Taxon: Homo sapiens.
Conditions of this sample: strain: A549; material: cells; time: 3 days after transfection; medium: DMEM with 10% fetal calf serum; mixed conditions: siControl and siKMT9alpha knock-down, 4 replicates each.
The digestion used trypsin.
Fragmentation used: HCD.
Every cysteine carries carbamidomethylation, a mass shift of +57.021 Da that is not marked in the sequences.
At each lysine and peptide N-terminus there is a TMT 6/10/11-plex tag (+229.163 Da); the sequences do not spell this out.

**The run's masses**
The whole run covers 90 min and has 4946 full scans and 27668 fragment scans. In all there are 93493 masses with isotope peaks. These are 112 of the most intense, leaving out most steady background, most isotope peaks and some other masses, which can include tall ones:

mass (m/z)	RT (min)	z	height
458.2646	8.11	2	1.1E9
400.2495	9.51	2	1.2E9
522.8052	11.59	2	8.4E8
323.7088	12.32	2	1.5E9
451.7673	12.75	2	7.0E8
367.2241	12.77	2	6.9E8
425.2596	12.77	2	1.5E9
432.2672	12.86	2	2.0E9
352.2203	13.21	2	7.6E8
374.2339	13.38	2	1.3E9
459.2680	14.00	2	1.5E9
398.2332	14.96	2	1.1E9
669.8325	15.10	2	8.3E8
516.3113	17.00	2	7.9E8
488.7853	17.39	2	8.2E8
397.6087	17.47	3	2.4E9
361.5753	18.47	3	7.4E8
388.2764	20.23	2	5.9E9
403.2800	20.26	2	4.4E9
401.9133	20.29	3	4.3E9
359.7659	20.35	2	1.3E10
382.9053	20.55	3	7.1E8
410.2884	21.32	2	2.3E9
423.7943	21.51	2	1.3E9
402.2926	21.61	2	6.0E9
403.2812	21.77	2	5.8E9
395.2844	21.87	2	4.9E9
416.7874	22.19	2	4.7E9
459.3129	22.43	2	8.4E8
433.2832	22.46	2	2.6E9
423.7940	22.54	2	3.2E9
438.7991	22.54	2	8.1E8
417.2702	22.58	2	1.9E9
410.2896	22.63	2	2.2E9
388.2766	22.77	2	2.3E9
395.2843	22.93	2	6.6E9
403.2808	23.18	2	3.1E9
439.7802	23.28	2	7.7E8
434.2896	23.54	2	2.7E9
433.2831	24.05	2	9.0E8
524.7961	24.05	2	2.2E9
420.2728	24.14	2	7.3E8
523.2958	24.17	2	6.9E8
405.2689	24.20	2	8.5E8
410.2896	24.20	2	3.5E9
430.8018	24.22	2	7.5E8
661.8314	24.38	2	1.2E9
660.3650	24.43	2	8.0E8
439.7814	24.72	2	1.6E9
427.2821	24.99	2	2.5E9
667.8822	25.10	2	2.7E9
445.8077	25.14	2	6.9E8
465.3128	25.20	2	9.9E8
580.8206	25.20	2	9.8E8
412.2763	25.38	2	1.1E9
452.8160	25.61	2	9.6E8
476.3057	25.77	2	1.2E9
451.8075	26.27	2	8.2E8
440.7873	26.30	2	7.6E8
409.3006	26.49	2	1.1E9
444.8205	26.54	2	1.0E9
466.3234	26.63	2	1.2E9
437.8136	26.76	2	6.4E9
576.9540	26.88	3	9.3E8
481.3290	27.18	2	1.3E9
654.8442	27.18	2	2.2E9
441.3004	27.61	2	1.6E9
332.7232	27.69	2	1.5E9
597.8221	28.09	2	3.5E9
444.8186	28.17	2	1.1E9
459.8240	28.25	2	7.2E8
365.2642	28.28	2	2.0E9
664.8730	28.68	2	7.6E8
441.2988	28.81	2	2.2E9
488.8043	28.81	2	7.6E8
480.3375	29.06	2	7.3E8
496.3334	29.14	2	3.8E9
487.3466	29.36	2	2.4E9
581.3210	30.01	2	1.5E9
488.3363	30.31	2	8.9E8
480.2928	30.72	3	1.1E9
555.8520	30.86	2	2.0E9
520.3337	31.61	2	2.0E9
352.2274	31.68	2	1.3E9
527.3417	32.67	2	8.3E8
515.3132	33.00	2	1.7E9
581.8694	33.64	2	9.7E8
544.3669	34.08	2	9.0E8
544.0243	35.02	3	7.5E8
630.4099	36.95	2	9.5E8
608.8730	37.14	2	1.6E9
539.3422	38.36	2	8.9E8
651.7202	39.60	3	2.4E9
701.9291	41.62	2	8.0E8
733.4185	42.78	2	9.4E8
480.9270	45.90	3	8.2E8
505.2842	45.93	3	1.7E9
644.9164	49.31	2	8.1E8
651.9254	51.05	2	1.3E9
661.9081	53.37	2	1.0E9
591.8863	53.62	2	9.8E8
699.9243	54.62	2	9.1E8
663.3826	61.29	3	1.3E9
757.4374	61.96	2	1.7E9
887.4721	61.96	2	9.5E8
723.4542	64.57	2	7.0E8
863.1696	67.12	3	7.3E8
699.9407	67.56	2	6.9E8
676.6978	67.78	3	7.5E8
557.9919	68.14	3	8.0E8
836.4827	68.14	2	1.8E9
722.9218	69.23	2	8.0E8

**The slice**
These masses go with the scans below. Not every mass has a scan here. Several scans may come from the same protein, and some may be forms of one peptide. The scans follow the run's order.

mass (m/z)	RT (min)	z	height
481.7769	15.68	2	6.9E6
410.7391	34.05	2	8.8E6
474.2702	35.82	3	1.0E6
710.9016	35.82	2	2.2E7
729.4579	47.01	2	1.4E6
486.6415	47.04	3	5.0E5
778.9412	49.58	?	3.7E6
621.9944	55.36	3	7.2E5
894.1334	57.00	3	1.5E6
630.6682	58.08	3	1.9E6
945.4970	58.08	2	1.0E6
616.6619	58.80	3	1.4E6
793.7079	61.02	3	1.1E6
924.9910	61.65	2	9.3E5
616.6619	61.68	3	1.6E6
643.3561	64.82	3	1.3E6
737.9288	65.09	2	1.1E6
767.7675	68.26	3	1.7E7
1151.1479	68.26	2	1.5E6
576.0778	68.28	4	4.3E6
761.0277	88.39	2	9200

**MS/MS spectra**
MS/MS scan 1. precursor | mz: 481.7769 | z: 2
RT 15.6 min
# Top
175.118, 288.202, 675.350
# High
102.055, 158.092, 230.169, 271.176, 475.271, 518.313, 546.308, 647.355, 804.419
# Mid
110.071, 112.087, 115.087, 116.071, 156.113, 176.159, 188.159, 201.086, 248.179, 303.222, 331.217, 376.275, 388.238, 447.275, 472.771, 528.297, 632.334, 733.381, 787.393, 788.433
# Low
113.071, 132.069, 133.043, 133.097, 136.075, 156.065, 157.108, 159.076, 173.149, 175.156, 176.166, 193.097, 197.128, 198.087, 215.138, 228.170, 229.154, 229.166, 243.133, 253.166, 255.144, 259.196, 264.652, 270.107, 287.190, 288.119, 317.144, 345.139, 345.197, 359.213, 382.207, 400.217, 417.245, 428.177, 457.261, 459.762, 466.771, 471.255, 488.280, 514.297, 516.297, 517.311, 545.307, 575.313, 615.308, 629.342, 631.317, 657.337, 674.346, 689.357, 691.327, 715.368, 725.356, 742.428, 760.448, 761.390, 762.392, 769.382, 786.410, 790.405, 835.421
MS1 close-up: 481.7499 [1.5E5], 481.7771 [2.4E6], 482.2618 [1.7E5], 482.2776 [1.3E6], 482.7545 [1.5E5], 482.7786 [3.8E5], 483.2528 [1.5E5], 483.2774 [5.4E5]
Marked peaks:
175.12,y1
288.20,y2
417.25,y3
488.28,y4
575.31,y5
632.33,y6
331.22,b1
388.24,b2
475.27,b3
546.31,b4
675.35,b5
788.43,b6
157.11,y1-H2O
158.09,y1-NH3
271.18,y2-NH3
400.22,y3-NH3
471.26,y4-NH3
615.31,y6-NH3
457.26,b3-H2O
528.30,b4-H2O
657.34,b5-H2O
303.22,a1
447.28,a3
518.31,a4
647.36,a5
472.77,precursor-H2O(2+)
159.08,int. SA
201.09,int. AE
215.14,int. EL-CO
243.13,int. EL
270.11,int. SAE-H2O
288.12,int. SAE
345.14,int. GSAE
102.06,imm. E
112.09,imm. R-NH3
230.17,cleaved tag
Top hit: TGSAELR (0.50); else TGSAEIR (0.50)
These differ only by I and L, which have the same mass.
Protein: Protein lin-7 homolog B (LIN7B, Q9HAP6) (or a close relative)

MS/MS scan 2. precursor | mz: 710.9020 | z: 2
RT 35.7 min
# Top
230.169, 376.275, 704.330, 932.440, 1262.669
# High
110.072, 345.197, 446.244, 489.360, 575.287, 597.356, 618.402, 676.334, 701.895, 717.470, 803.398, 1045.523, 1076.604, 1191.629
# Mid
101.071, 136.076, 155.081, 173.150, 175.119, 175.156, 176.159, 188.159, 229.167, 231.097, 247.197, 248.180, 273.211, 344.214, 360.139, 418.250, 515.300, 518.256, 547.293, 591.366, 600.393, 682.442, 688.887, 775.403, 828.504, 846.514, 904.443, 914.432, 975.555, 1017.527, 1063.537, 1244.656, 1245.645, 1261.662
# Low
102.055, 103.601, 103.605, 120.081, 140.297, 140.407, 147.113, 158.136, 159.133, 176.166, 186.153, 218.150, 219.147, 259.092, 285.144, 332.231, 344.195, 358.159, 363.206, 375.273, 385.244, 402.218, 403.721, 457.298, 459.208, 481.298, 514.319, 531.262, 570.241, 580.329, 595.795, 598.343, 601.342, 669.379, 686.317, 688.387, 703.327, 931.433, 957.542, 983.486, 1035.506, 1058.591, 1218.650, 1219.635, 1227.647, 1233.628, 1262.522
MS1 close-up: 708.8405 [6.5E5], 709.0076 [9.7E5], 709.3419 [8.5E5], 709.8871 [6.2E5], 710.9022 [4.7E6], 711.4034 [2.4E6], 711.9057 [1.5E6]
Marked peaks:
376.28,y1
489.36,y2
618.40,y3
717.47,y4
846.51,y5
975.56,y6
1076.60,y7
345.20,b1
446.24,b2
575.29,b3
704.33,b4
803.40,b5
932.44,b6
1045.52,b7
600.39,y3-H2O
828.50,y5-H2O
957.54,y6-H2O
1058.59,y7-H2O
686.32,b4-H2O
914.43,b6-H2O
418.25,a2
547.29,a3
676.33,a4
775.40,a5
904.44,a6
1017.53,a7
701.90,precursor-H2O(2+)
231.10,int. TE
259.09,int. EE
358.16,int. EEV
360.14,int. TEE
459.21,int. TEEV
102.06,imm. E
230.17,cleaved tag
Top hit: DTEEVELK (0.99)
Protein: Translocation protein SEC63 homolog (SEC63, Q9UGP8)

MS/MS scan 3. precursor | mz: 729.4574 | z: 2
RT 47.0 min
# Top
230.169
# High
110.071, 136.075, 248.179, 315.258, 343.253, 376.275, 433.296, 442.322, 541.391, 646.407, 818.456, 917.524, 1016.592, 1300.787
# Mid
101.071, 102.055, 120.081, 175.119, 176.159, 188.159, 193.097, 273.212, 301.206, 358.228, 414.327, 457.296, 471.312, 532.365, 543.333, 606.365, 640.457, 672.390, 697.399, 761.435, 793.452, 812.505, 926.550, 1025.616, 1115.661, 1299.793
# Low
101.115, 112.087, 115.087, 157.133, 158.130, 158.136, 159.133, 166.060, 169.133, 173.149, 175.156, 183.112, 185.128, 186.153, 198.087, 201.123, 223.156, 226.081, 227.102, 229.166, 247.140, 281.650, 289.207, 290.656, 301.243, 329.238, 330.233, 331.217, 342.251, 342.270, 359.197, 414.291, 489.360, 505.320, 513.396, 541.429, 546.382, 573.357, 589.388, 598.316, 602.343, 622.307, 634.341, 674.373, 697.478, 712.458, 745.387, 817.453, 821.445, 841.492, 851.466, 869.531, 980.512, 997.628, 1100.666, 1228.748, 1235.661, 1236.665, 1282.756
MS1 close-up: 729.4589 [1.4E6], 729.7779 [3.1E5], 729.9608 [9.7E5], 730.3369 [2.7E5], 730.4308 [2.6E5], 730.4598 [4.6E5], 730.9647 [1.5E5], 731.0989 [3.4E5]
Marked peaks:
376.28,y1
433.30,y2
532.37,y3
589.39,y4
646.41,y5
761.44,y6
818.46,y7
917.52,y8
1016.59,y9
1115.66,y10
343.25,b1
442.32,b2
541.39,b3
640.46,b4
697.48,b5
812.51,b6
869.53,b7
926.55,b8
1025.62,b9
315.26,a1
414.33,a2
513.40,a3
997.63,a9
230.17,cleaved tag
Top hit: LVVVGDGGVGK (0.99)
Protein: Ras-related protein M-Ras (MRAS, O14807)

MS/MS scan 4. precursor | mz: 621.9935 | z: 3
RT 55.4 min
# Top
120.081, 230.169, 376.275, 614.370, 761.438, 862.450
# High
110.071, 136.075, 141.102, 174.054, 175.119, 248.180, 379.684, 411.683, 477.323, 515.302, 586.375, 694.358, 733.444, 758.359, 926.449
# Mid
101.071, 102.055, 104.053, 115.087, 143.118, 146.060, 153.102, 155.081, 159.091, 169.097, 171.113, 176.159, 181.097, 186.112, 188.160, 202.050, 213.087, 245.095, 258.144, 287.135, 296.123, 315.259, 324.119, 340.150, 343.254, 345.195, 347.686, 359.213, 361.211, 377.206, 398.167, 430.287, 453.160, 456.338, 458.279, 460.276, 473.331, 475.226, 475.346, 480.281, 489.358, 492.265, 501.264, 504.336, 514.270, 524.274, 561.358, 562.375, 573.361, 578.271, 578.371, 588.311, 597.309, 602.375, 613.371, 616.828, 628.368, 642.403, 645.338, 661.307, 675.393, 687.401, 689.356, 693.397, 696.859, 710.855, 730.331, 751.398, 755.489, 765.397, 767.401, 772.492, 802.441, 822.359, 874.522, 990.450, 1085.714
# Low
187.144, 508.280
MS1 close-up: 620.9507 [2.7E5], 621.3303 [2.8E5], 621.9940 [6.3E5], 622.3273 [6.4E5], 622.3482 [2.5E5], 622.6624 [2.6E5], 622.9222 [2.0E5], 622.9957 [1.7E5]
Marked peaks:
175.12,y1
578.27,y5
822.36,y7
411.68,y7(2+)
990.45,y9
345.20,b1
458.28,b2
515.30,b3
614.37,b4
761.44,b5
874.52,b6
514.27,y5-CH4SO
661.31,y6-CH4SO
758.36,y7-CH4SO
379.68,y7-CH4SO(2+)
926.45,y9-CH4SO
430.29,a2
586.38,a4
733.44,a5
101.07,imm. Q
104.05,imm. M
120.08,imm. F
230.17,cleaved tag
Top hit: DLGVFIPAPM(+15.99)AQGM(+15.99)R (0.99)
Protein: Eukaryotic translation initiation factor 4 gamma 2 (EIF4G2, P78344)

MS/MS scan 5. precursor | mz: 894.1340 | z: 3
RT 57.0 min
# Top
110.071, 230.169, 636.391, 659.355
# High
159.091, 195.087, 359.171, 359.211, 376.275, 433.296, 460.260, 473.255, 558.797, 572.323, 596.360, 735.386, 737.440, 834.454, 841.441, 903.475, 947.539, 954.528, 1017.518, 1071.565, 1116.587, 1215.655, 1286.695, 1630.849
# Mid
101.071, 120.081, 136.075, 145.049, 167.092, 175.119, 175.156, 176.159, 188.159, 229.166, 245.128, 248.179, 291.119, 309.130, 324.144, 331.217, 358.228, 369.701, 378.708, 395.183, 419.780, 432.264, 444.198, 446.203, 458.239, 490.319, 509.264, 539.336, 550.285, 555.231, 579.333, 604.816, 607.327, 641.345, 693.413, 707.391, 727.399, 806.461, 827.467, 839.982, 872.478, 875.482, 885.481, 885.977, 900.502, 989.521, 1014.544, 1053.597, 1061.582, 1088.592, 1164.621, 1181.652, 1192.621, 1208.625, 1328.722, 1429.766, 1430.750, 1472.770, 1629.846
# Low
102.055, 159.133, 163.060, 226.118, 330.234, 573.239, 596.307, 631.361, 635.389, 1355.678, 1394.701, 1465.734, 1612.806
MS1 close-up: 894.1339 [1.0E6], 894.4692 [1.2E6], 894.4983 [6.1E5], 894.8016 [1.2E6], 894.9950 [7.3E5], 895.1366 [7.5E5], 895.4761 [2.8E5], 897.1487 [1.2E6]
Marked peaks:
376.28,y1
539.34,y2
636.39,y3
737.44,y4
900.50,y5
1014.54,y6
1071.57,y7
1208.63,y8
604.82,y8(2+)
1394.70,y9
1465.73,y10
358.23,b1
473.26,b2
572.32,b3
659.36,b4
903.48,b6
1017.52,b7
1116.59,b8
1215.66,b9
1286.70,b10
1472.77,b11
596.31,y8-NH3(2+)
641.35,b4-H2O
330.23,a1
631.36,a4
875.48,a6
989.52,a7
1088.59,a8
167.09,int. HG-CO
195.09,int. HG
245.13,int. PF
309.13,int. HGN
324.14,int. WH
359.17,int. PFN
395.18,int. AWH
446.20,int. SPFN
458.24,int. PFNV
101.07,imm. Q
110.07,imm. H
120.08,imm. F
136.08,imm. Y
159.09,imm. W
230.17,cleaved tag
Top hit: QDVSPFNVVAWHGNYTPYK (0.99)
Protein: Homogentisate 1,2-dioxygenase (HGD, Q93099)

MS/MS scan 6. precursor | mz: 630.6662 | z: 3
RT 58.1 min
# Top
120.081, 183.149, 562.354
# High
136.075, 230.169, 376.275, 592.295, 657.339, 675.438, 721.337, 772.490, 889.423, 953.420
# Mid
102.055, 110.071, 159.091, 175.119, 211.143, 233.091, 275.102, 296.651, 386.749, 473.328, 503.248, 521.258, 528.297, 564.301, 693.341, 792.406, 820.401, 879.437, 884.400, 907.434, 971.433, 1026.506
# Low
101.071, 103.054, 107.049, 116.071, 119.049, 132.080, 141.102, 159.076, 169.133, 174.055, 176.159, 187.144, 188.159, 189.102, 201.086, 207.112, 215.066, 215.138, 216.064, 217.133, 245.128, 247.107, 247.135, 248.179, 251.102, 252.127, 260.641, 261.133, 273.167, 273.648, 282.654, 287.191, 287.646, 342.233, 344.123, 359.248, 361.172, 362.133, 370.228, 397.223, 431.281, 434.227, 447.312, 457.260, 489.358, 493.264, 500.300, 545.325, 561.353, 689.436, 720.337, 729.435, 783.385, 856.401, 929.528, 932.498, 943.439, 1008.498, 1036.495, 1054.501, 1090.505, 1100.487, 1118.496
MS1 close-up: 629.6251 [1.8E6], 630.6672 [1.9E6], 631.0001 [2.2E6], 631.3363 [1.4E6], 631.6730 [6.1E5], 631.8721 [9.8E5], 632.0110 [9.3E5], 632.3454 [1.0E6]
Marked peaks:
376.28,y1
562.35,y2
675.44,y3
772.49,y4
386.75,y4(2+)
287.19,b1
434.23,b2
521.26,b3
592.30,b4
721.34,b5
884.40,b6
971.43,b7
1118.50,b8
359.25,y1-NH3
545.33,y2-NH3
273.17,y2-NH3(2+)
370.23,b2-CH4SO
457.26,b3-CH4SO
503.25,b3-H2O
528.30,b4-CH4SO
657.34,b5-CH4SO
820.40,b6-CH4SO
907.43,b7-CH4SO
953.42,b7-H2O
1054.50,b8-CH4SO
1100.49,b8-H2O
493.26,a3
564.30,a4
693.34,a5
856.40,a6
943.44,a7
1090.51,a8
159.08,int. SA
183.15,int. PI-CO
201.09,int. AE
211.14,int. PI
217.13,int. FP-CO
233.09,int. YS-H2O
245.13,int. FP
251.10,int. YS
397.22,int. PIW
102.06,imm. E
120.08,imm. F
136.08,imm. Y
159.09,imm. W
230.17,cleaved tag
Top hit: GM(+15.99)SAEYSFPIWK (0.99)
Protein: Sorting and assembly machinery component 50 homolog (SAMM50, Q9Y512)

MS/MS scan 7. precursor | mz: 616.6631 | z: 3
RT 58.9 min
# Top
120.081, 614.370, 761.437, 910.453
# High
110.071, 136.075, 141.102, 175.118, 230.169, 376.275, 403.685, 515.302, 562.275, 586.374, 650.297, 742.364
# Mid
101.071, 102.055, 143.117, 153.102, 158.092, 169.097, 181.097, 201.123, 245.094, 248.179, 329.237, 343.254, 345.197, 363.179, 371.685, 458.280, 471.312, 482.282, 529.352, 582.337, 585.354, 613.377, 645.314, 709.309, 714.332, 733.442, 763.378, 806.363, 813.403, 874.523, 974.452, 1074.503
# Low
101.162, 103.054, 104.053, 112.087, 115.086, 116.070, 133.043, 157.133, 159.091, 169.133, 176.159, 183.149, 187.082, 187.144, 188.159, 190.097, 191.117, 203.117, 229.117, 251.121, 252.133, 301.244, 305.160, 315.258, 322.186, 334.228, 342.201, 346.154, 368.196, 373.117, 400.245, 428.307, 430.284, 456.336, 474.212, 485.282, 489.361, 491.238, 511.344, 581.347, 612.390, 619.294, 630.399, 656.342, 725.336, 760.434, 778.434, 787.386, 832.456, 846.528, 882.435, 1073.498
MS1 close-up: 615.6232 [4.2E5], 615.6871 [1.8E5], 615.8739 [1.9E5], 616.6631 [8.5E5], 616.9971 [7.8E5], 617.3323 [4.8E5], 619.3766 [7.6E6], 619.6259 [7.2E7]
Against scan 4, the neutral mass is about 15.99 Da lighter. Recurring here: scan 4's b1, b2, b3, b4, b5, b6 and y1. Shifted by that mass, divided by the ion's charge: that scan's y5 to 562.28, y7 to 806.36, y7(2+) to 403.69, y9 to 974.45.
Marked peaks:
175.12,y1
363.18,y3
491.24,y4
562.28,y5
709.31,y6
806.36,y7
403.69,y7(2+)
974.45,y9
345.20,b1
458.28,b2
515.30,b3
614.37,b4
761.44,b5
874.52,b6
158.09,y1-NH3
346.15,y3-NH3
474.21,y4-NH3
645.31,y6-CH4SO
742.36,y7-CH4SO
371.69,y7-CH4SO(2+)
813.40,y8-CH4SO
910.45,y9-CH4SO
430.28,a2
586.37,a4
733.44,a5
846.53,a6
141.10,int. PA-CO
169.10,int. PA
245.09,int. PM(+15.99)
101.07,imm. Q
104.05,imm. M
112.09,imm. R-NH3
120.08,imm. F
230.17,cleaved tag
Top hit: DLGVFIPAPM(+15.99)AQGMR (0.99)
Protein: Eukaryotic translation initiation factor 4 gamma 2 (EIF4G2, P78344)

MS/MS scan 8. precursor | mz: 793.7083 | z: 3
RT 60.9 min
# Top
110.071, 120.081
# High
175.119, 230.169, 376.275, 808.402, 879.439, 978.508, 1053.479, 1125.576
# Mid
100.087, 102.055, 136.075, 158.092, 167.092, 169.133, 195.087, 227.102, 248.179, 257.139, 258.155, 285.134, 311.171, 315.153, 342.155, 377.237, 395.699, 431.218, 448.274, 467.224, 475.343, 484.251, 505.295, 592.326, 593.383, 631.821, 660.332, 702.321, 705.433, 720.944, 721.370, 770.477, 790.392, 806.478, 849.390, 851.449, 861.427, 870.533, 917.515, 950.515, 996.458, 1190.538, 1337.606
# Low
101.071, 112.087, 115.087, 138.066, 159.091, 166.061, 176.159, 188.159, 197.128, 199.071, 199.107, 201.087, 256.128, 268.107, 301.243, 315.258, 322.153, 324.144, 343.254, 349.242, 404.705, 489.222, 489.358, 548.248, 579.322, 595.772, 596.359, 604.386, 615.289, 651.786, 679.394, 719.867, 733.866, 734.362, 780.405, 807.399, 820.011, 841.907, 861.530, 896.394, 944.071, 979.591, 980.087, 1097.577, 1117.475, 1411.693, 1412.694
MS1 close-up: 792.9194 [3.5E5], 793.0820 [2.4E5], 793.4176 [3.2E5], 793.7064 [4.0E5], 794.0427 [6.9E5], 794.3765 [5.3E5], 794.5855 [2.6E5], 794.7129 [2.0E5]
Marked peaks:
175.12,y1
322.15,y2
548.25,y4
1117.48,y9
377.24,b1
448.27,b2
505.30,b3
592.33,b4
721.37,b5
808.40,b6
879.44,b7
978.51,b8
1125.58,b9
631.82,b10(2+)
660.33,b11(2+)
733.87,b12(2+)
807.40,b13(2+)
158.09,y1-NH3
258.16,y2-CH4SO
484.25,y4-CH4SO
615.29,y5-CH4SO
702.32,y6-CH4SO
849.39,y7-CH4SO
996.46,y8-CH4SO
1053.48,y9-CH4SO
1190.54,y10-CH4SO
1337.61,y11-CH4SO
790.39,b6-H2O
861.43,b7-H2O
841.91,b14-H2O(2+)
349.24,a1
780.41,a6
851.45,a7
950.52,a8
1097.58,a9
167.09,int. HG-CO
195.09,int. HG
199.11,int. PE-CO
227.10,int. PE
257.14,int. FH-CO
285.13,int. FH
342.16,int. FHG
489.22,int. FHGF
102.06,imm. E
110.07,imm. H
112.09,imm. R-NH3
120.08,imm. F
230.17,cleaved tag
734.36,b12(2+) M+1
Top hit: FAGSESAVFHGFFSMPEM(+15.99)R (0.95)
Protein: Integrin alpha-3 (ITGA3, P26006)

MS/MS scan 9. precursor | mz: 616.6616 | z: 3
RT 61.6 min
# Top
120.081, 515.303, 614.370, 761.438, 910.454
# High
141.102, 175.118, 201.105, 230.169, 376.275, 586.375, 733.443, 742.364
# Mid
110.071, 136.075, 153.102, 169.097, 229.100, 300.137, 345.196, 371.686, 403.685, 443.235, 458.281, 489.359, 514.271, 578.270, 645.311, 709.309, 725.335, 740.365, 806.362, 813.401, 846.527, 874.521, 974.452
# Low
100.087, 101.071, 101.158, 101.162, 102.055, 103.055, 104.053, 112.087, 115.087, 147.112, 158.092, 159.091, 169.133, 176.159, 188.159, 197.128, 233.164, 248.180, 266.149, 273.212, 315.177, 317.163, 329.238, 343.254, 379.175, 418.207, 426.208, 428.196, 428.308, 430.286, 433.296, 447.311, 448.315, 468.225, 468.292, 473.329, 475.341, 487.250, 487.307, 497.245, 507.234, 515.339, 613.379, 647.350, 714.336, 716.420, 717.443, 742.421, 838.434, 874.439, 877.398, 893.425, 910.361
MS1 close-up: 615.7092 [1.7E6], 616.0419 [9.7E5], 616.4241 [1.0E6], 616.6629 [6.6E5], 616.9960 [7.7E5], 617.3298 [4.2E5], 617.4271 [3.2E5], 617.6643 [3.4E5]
The same precursor as scan 7, but 3 min later. A modification may sit on another residue here, which would move the fragments between the two sites. The peaks in common include that scan's b4, b5, b6, y1, y6, y7, y7(2+) and y9.
Marked peaks:
175.12,y1
379.18,y3
507.23,y4
578.27,y5
709.31,y6
806.36,y7
403.69,y7(2+)
877.40,y8
974.45,y9
345.20,b1
458.28,b2
515.30,b3
614.37,b4
761.44,b5
874.52,b6
158.09,y1-NH3
315.18,y3-CH4SO
443.24,y4-CH4SO
514.27,y5-CH4SO
645.31,y6-CH4SO
742.36,y7-CH4SO
371.69,y7-CH4SO(2+)
813.40,y8-CH4SO
910.45,y9-CH4SO
430.29,a2
487.31,a3
586.38,a4
733.44,a5
846.53,a6
141.10,int. PA-CO
169.10,int. PA
201.11,int. PM-CO
229.10,int. PM
266.15,int. PAP
300.14,int. APM
428.20,int. PMAQ
468.23,int. PAPMA
101.07,imm. Q
104.05,imm. M
112.09,imm. R-NH3
120.08,imm. F
230.17,cleaved tag
Top hit: DLGVFIPAPMAQGM(+15.99)R (0.99)
Protein: Eukaryotic translation initiation factor 4 gamma 2 (EIF4G2, P78344)

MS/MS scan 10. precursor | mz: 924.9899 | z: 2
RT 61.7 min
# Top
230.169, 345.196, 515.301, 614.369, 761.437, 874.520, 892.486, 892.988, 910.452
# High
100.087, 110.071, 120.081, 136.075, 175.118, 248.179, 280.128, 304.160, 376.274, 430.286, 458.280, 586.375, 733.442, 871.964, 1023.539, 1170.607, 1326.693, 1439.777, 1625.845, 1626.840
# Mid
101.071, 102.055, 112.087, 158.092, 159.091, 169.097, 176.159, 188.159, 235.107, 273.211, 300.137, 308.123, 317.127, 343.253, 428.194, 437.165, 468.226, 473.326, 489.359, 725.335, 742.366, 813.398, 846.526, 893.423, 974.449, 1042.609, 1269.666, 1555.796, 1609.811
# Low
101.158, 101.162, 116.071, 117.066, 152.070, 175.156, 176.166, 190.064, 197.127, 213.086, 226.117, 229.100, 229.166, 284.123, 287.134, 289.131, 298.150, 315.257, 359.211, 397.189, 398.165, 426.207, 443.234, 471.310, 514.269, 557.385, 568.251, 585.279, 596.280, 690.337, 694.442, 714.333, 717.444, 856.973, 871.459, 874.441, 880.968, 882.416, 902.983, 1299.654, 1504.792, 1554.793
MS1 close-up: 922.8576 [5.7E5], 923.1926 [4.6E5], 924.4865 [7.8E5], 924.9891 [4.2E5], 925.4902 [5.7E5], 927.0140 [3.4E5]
Marked peaks:
175.12,y1
974.45,y9
345.20,b1
458.28,b2
515.30,b3
614.37,b4
761.44,b5
874.52,b6
1042.61,b8
158.09,y1-NH3
289.13,y2-NH3
742.37,y7-CH4SO
813.40,y8-CH4SO
910.45,y9-CH4SO
1023.54,y10-CH4SO
1170.61,y11-CH4SO
1269.67,y12-CH4SO
1326.69,y13-CH4SO
1439.78,y14-CH4SO
430.29,a2
586.38,a4
733.44,a5
846.53,a6
892.49,precursor-CH4SO(2+)
317.13,int. QGM
101.07,imm. Q
112.09,imm. R-NH3
120.08,imm. F
230.17,cleaved tag
892.99,precursor-CH4SO(2+) M+1
Top hit: DLGVFIPAPM(+15.99)AQGMR selected as M+1 (0.95)
Protein: Eukaryotic translation initiation factor 4 gamma 2 (EIF4G2, P78344)

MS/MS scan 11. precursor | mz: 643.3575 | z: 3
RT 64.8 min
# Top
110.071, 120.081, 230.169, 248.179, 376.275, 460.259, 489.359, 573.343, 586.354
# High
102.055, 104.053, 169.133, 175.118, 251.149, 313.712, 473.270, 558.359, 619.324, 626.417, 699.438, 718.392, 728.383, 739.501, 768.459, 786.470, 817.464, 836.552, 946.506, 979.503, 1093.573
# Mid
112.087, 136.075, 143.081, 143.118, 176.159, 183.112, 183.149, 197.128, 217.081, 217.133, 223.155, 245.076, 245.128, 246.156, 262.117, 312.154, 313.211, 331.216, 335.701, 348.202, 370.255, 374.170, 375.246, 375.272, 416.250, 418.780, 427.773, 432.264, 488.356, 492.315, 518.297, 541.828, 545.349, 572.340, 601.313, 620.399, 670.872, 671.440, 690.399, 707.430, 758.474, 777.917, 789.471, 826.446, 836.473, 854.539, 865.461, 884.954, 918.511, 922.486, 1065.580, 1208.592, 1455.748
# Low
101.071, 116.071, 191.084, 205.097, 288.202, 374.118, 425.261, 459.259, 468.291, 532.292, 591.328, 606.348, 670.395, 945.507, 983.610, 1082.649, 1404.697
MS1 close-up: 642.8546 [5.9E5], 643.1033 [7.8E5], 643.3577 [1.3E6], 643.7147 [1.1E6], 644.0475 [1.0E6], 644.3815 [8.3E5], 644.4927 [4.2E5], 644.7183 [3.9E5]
Marked peaks:
376.28,y1
489.36,y2
620.40,y3
707.43,y4
836.47,y5
532.29,b3
619.32,b4
718.39,b5
865.46,b6
922.49,b7
979.50,b8
690.40,y4-NH3
601.31,b4-H2O
591.33,a4
262.12,int. FGG
102.06,imm. E
104.05,imm. M
120.08,imm. F
230.17,cleaved tag
Top hit: STNSVFGGLESMIK (0.98)
Protein: Zinc finger C3H1 domain-containing protein (ZFC3H1, O60293)
Likely also present: TEIPFEFPLHLK [z=3] - b2 460.26, b3 573.34, y3 626.42, b4 670.40, y4 739.50, b5 817.46, y5 836.55, b6 946.51, b7 1093.57

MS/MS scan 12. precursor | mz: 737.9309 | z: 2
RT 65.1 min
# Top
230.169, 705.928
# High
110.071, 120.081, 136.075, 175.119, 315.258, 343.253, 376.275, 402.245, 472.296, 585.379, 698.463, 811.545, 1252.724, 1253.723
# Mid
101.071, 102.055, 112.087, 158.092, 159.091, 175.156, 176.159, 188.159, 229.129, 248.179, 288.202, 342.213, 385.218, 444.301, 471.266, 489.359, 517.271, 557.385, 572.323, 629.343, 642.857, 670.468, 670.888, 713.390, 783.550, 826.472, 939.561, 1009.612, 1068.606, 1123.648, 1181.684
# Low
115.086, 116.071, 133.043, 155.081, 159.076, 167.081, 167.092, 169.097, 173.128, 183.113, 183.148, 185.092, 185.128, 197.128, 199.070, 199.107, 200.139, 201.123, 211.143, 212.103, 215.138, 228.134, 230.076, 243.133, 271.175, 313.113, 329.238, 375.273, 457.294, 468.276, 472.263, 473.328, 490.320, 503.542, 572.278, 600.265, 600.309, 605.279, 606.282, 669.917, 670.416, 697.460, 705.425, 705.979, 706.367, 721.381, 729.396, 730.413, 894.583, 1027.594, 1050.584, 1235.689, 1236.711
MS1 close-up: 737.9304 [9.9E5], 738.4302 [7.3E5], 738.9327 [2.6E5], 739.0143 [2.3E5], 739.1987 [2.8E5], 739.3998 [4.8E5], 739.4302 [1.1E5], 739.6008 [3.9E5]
Marked peaks:
175.12,y1
288.20,y2
402.25,y3
517.27,y4
343.25,b1
472.30,b2
585.38,b3
698.46,b4
811.55,b5
158.09,y1-NH3
271.18,y2-NH3
385.22,y3-NH3
600.31,y5-CH4SO
713.39,y6-CH4SO
826.47,y7-CH4SO
939.56,y8-CH4SO
1068.61,y9-CH4SO
894.58,b6-CH4SO
1009.61,b7-CH4SO
1123.65,b8-CH4SO
315.26,a1
444.30,a2
557.39,a3
670.47,a4
783.55,a5
705.93,precursor-CH4SO(2+)
102.06,imm. E
112.09,imm. R-NH3
230.17,cleaved tag
Top hit: LELLLM(+15.99)DNLR (0.99)
Protein: Integrin alpha-3 (ITGA3, P26006)

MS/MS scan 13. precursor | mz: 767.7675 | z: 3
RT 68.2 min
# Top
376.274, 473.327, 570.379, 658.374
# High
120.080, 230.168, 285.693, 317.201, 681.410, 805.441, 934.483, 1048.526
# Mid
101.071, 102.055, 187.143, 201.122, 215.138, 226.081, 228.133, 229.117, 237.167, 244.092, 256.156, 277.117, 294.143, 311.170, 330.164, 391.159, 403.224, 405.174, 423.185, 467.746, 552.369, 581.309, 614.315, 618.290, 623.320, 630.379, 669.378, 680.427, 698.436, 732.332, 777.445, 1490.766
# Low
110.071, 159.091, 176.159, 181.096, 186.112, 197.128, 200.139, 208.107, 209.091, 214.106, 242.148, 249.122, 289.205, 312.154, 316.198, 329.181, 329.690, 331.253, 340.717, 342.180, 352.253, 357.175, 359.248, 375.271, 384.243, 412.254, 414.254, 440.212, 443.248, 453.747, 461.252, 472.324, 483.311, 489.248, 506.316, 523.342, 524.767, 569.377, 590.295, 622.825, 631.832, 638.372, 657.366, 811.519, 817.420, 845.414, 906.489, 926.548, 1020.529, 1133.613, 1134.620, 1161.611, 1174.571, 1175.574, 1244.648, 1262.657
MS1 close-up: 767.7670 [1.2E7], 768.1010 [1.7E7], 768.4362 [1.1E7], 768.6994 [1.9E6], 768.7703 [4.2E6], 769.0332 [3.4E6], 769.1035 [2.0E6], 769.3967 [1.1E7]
Marked peaks:
376.27,y1
473.33,y2
237.17,y2(2+)
570.38,y3
285.69,y3(2+)
698.44,y4
811.52,y5
926.55,y6
317.20,b1
414.25,b2
658.37,b4
805.44,b5
934.48,b6
1048.53,b7
1161.61,b8
1262.66,b9
1490.77,b11
359.25,y1-NH3
552.37,y3-H2O
680.43,y4-H2O
681.41,y4-NH3
1244.65,b9-H2O
289.21,a1
483.31,a3
630.38,a4
777.45,a5
906.49,a6
1020.53,a7
1133.61,a8
187.14,int. LT-CO
197.13,int. LT-H2O
200.14,int. NL-CO
201.12,int. LD-CO
215.14,int. LT
226.08,int. EN-H2O
228.13,int. NL
229.12,int. LD
242.15,int. LQ
244.09,int. EN
249.12,int. FE-CO
277.12,int. FE
311.17,int. NLT-H2O
312.15,int. TLD-H2O
329.18,int. NLT
330.16,int. TLD
342.18,int. PPF
357.18,int. ENL
391.16,int. FEN
443.25,int. LTLD
489.25,int. PPFF
618.29,int. PPFFE
732.33,int. PPFFEN
101.07,imm. Q
102.06,imm. E
120.08,imm. F
230.17,cleaved tag
1134.62,a8 M+1
Top hit: SPPFFENLTLDLQPPK (0.99)
Protein: Cytoplasmic aconitate hydratase (ACO1, P21399)

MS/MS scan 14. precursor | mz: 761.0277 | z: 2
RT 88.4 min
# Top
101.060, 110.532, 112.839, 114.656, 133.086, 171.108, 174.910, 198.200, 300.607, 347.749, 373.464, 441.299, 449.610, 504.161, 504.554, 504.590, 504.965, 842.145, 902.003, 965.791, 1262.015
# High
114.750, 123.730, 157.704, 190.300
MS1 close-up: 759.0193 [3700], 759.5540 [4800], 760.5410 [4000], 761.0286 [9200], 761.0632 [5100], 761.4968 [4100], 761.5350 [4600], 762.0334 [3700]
Marked peaks: no assignments
Top hit: unassigned

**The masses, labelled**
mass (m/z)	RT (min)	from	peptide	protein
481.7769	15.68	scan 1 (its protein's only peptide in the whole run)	TGSAELR (I or L uncertain)	LIN7B (or a close relative) (rests on one peptide)
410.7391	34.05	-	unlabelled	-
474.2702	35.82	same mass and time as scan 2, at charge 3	DTEEVELK	SEC63
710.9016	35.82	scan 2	DTEEVELK	SEC63
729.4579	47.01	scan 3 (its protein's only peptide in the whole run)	LVVVGDGGVGK	MRAS (rests on one peptide)
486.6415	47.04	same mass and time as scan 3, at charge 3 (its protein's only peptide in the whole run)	LVVVGDGGVGK	MRAS (rests on one peptide)
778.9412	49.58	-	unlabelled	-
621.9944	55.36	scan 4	DLGVFIPAPM(+15.99)AQGM(+15.99)R	EIF4G2
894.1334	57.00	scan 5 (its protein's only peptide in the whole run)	QDVSPFNVVAWHGNYTPYK	HGD (rests on one peptide)
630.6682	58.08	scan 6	GM(+15.99)SAEYSFPIWK	SAMM50
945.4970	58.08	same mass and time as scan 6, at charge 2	GM(+15.99)SAEYSFPIWK	SAMM50
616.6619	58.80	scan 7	DLGVFIPAPM(+15.99)AQGMR	EIF4G2
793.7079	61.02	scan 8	FAGSESAVFHGFFSMPEM(+15.99)R	ITGA3
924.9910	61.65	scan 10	DLGVFIPAPM(+15.99)AQGMR selected as M+1	EIF4G2
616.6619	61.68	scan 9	DLGVFIPAPMAQGM(+15.99)R	EIF4G2
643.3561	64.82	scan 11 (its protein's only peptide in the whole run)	STNSVFGGLESMIK	ZFC3H1 (rests on one peptide)
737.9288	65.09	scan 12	LELLLM(+15.99)DNLR	ITGA3
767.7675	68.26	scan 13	SPPFFENLTLDLQPPK	ACO1
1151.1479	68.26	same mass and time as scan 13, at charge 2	SPPFFENLTLDLQPPK	ACO1
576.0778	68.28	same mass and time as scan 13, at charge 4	SPPFFENLTLDLQPPK	ACO1
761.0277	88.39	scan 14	unlabelled	-

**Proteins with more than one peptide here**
- Scans 8 and 12: 2 peptides of Integrin alpha-3 (ITGA3, P26006). These scans cover residues 531-549 and 553-562 of its 1051 residues.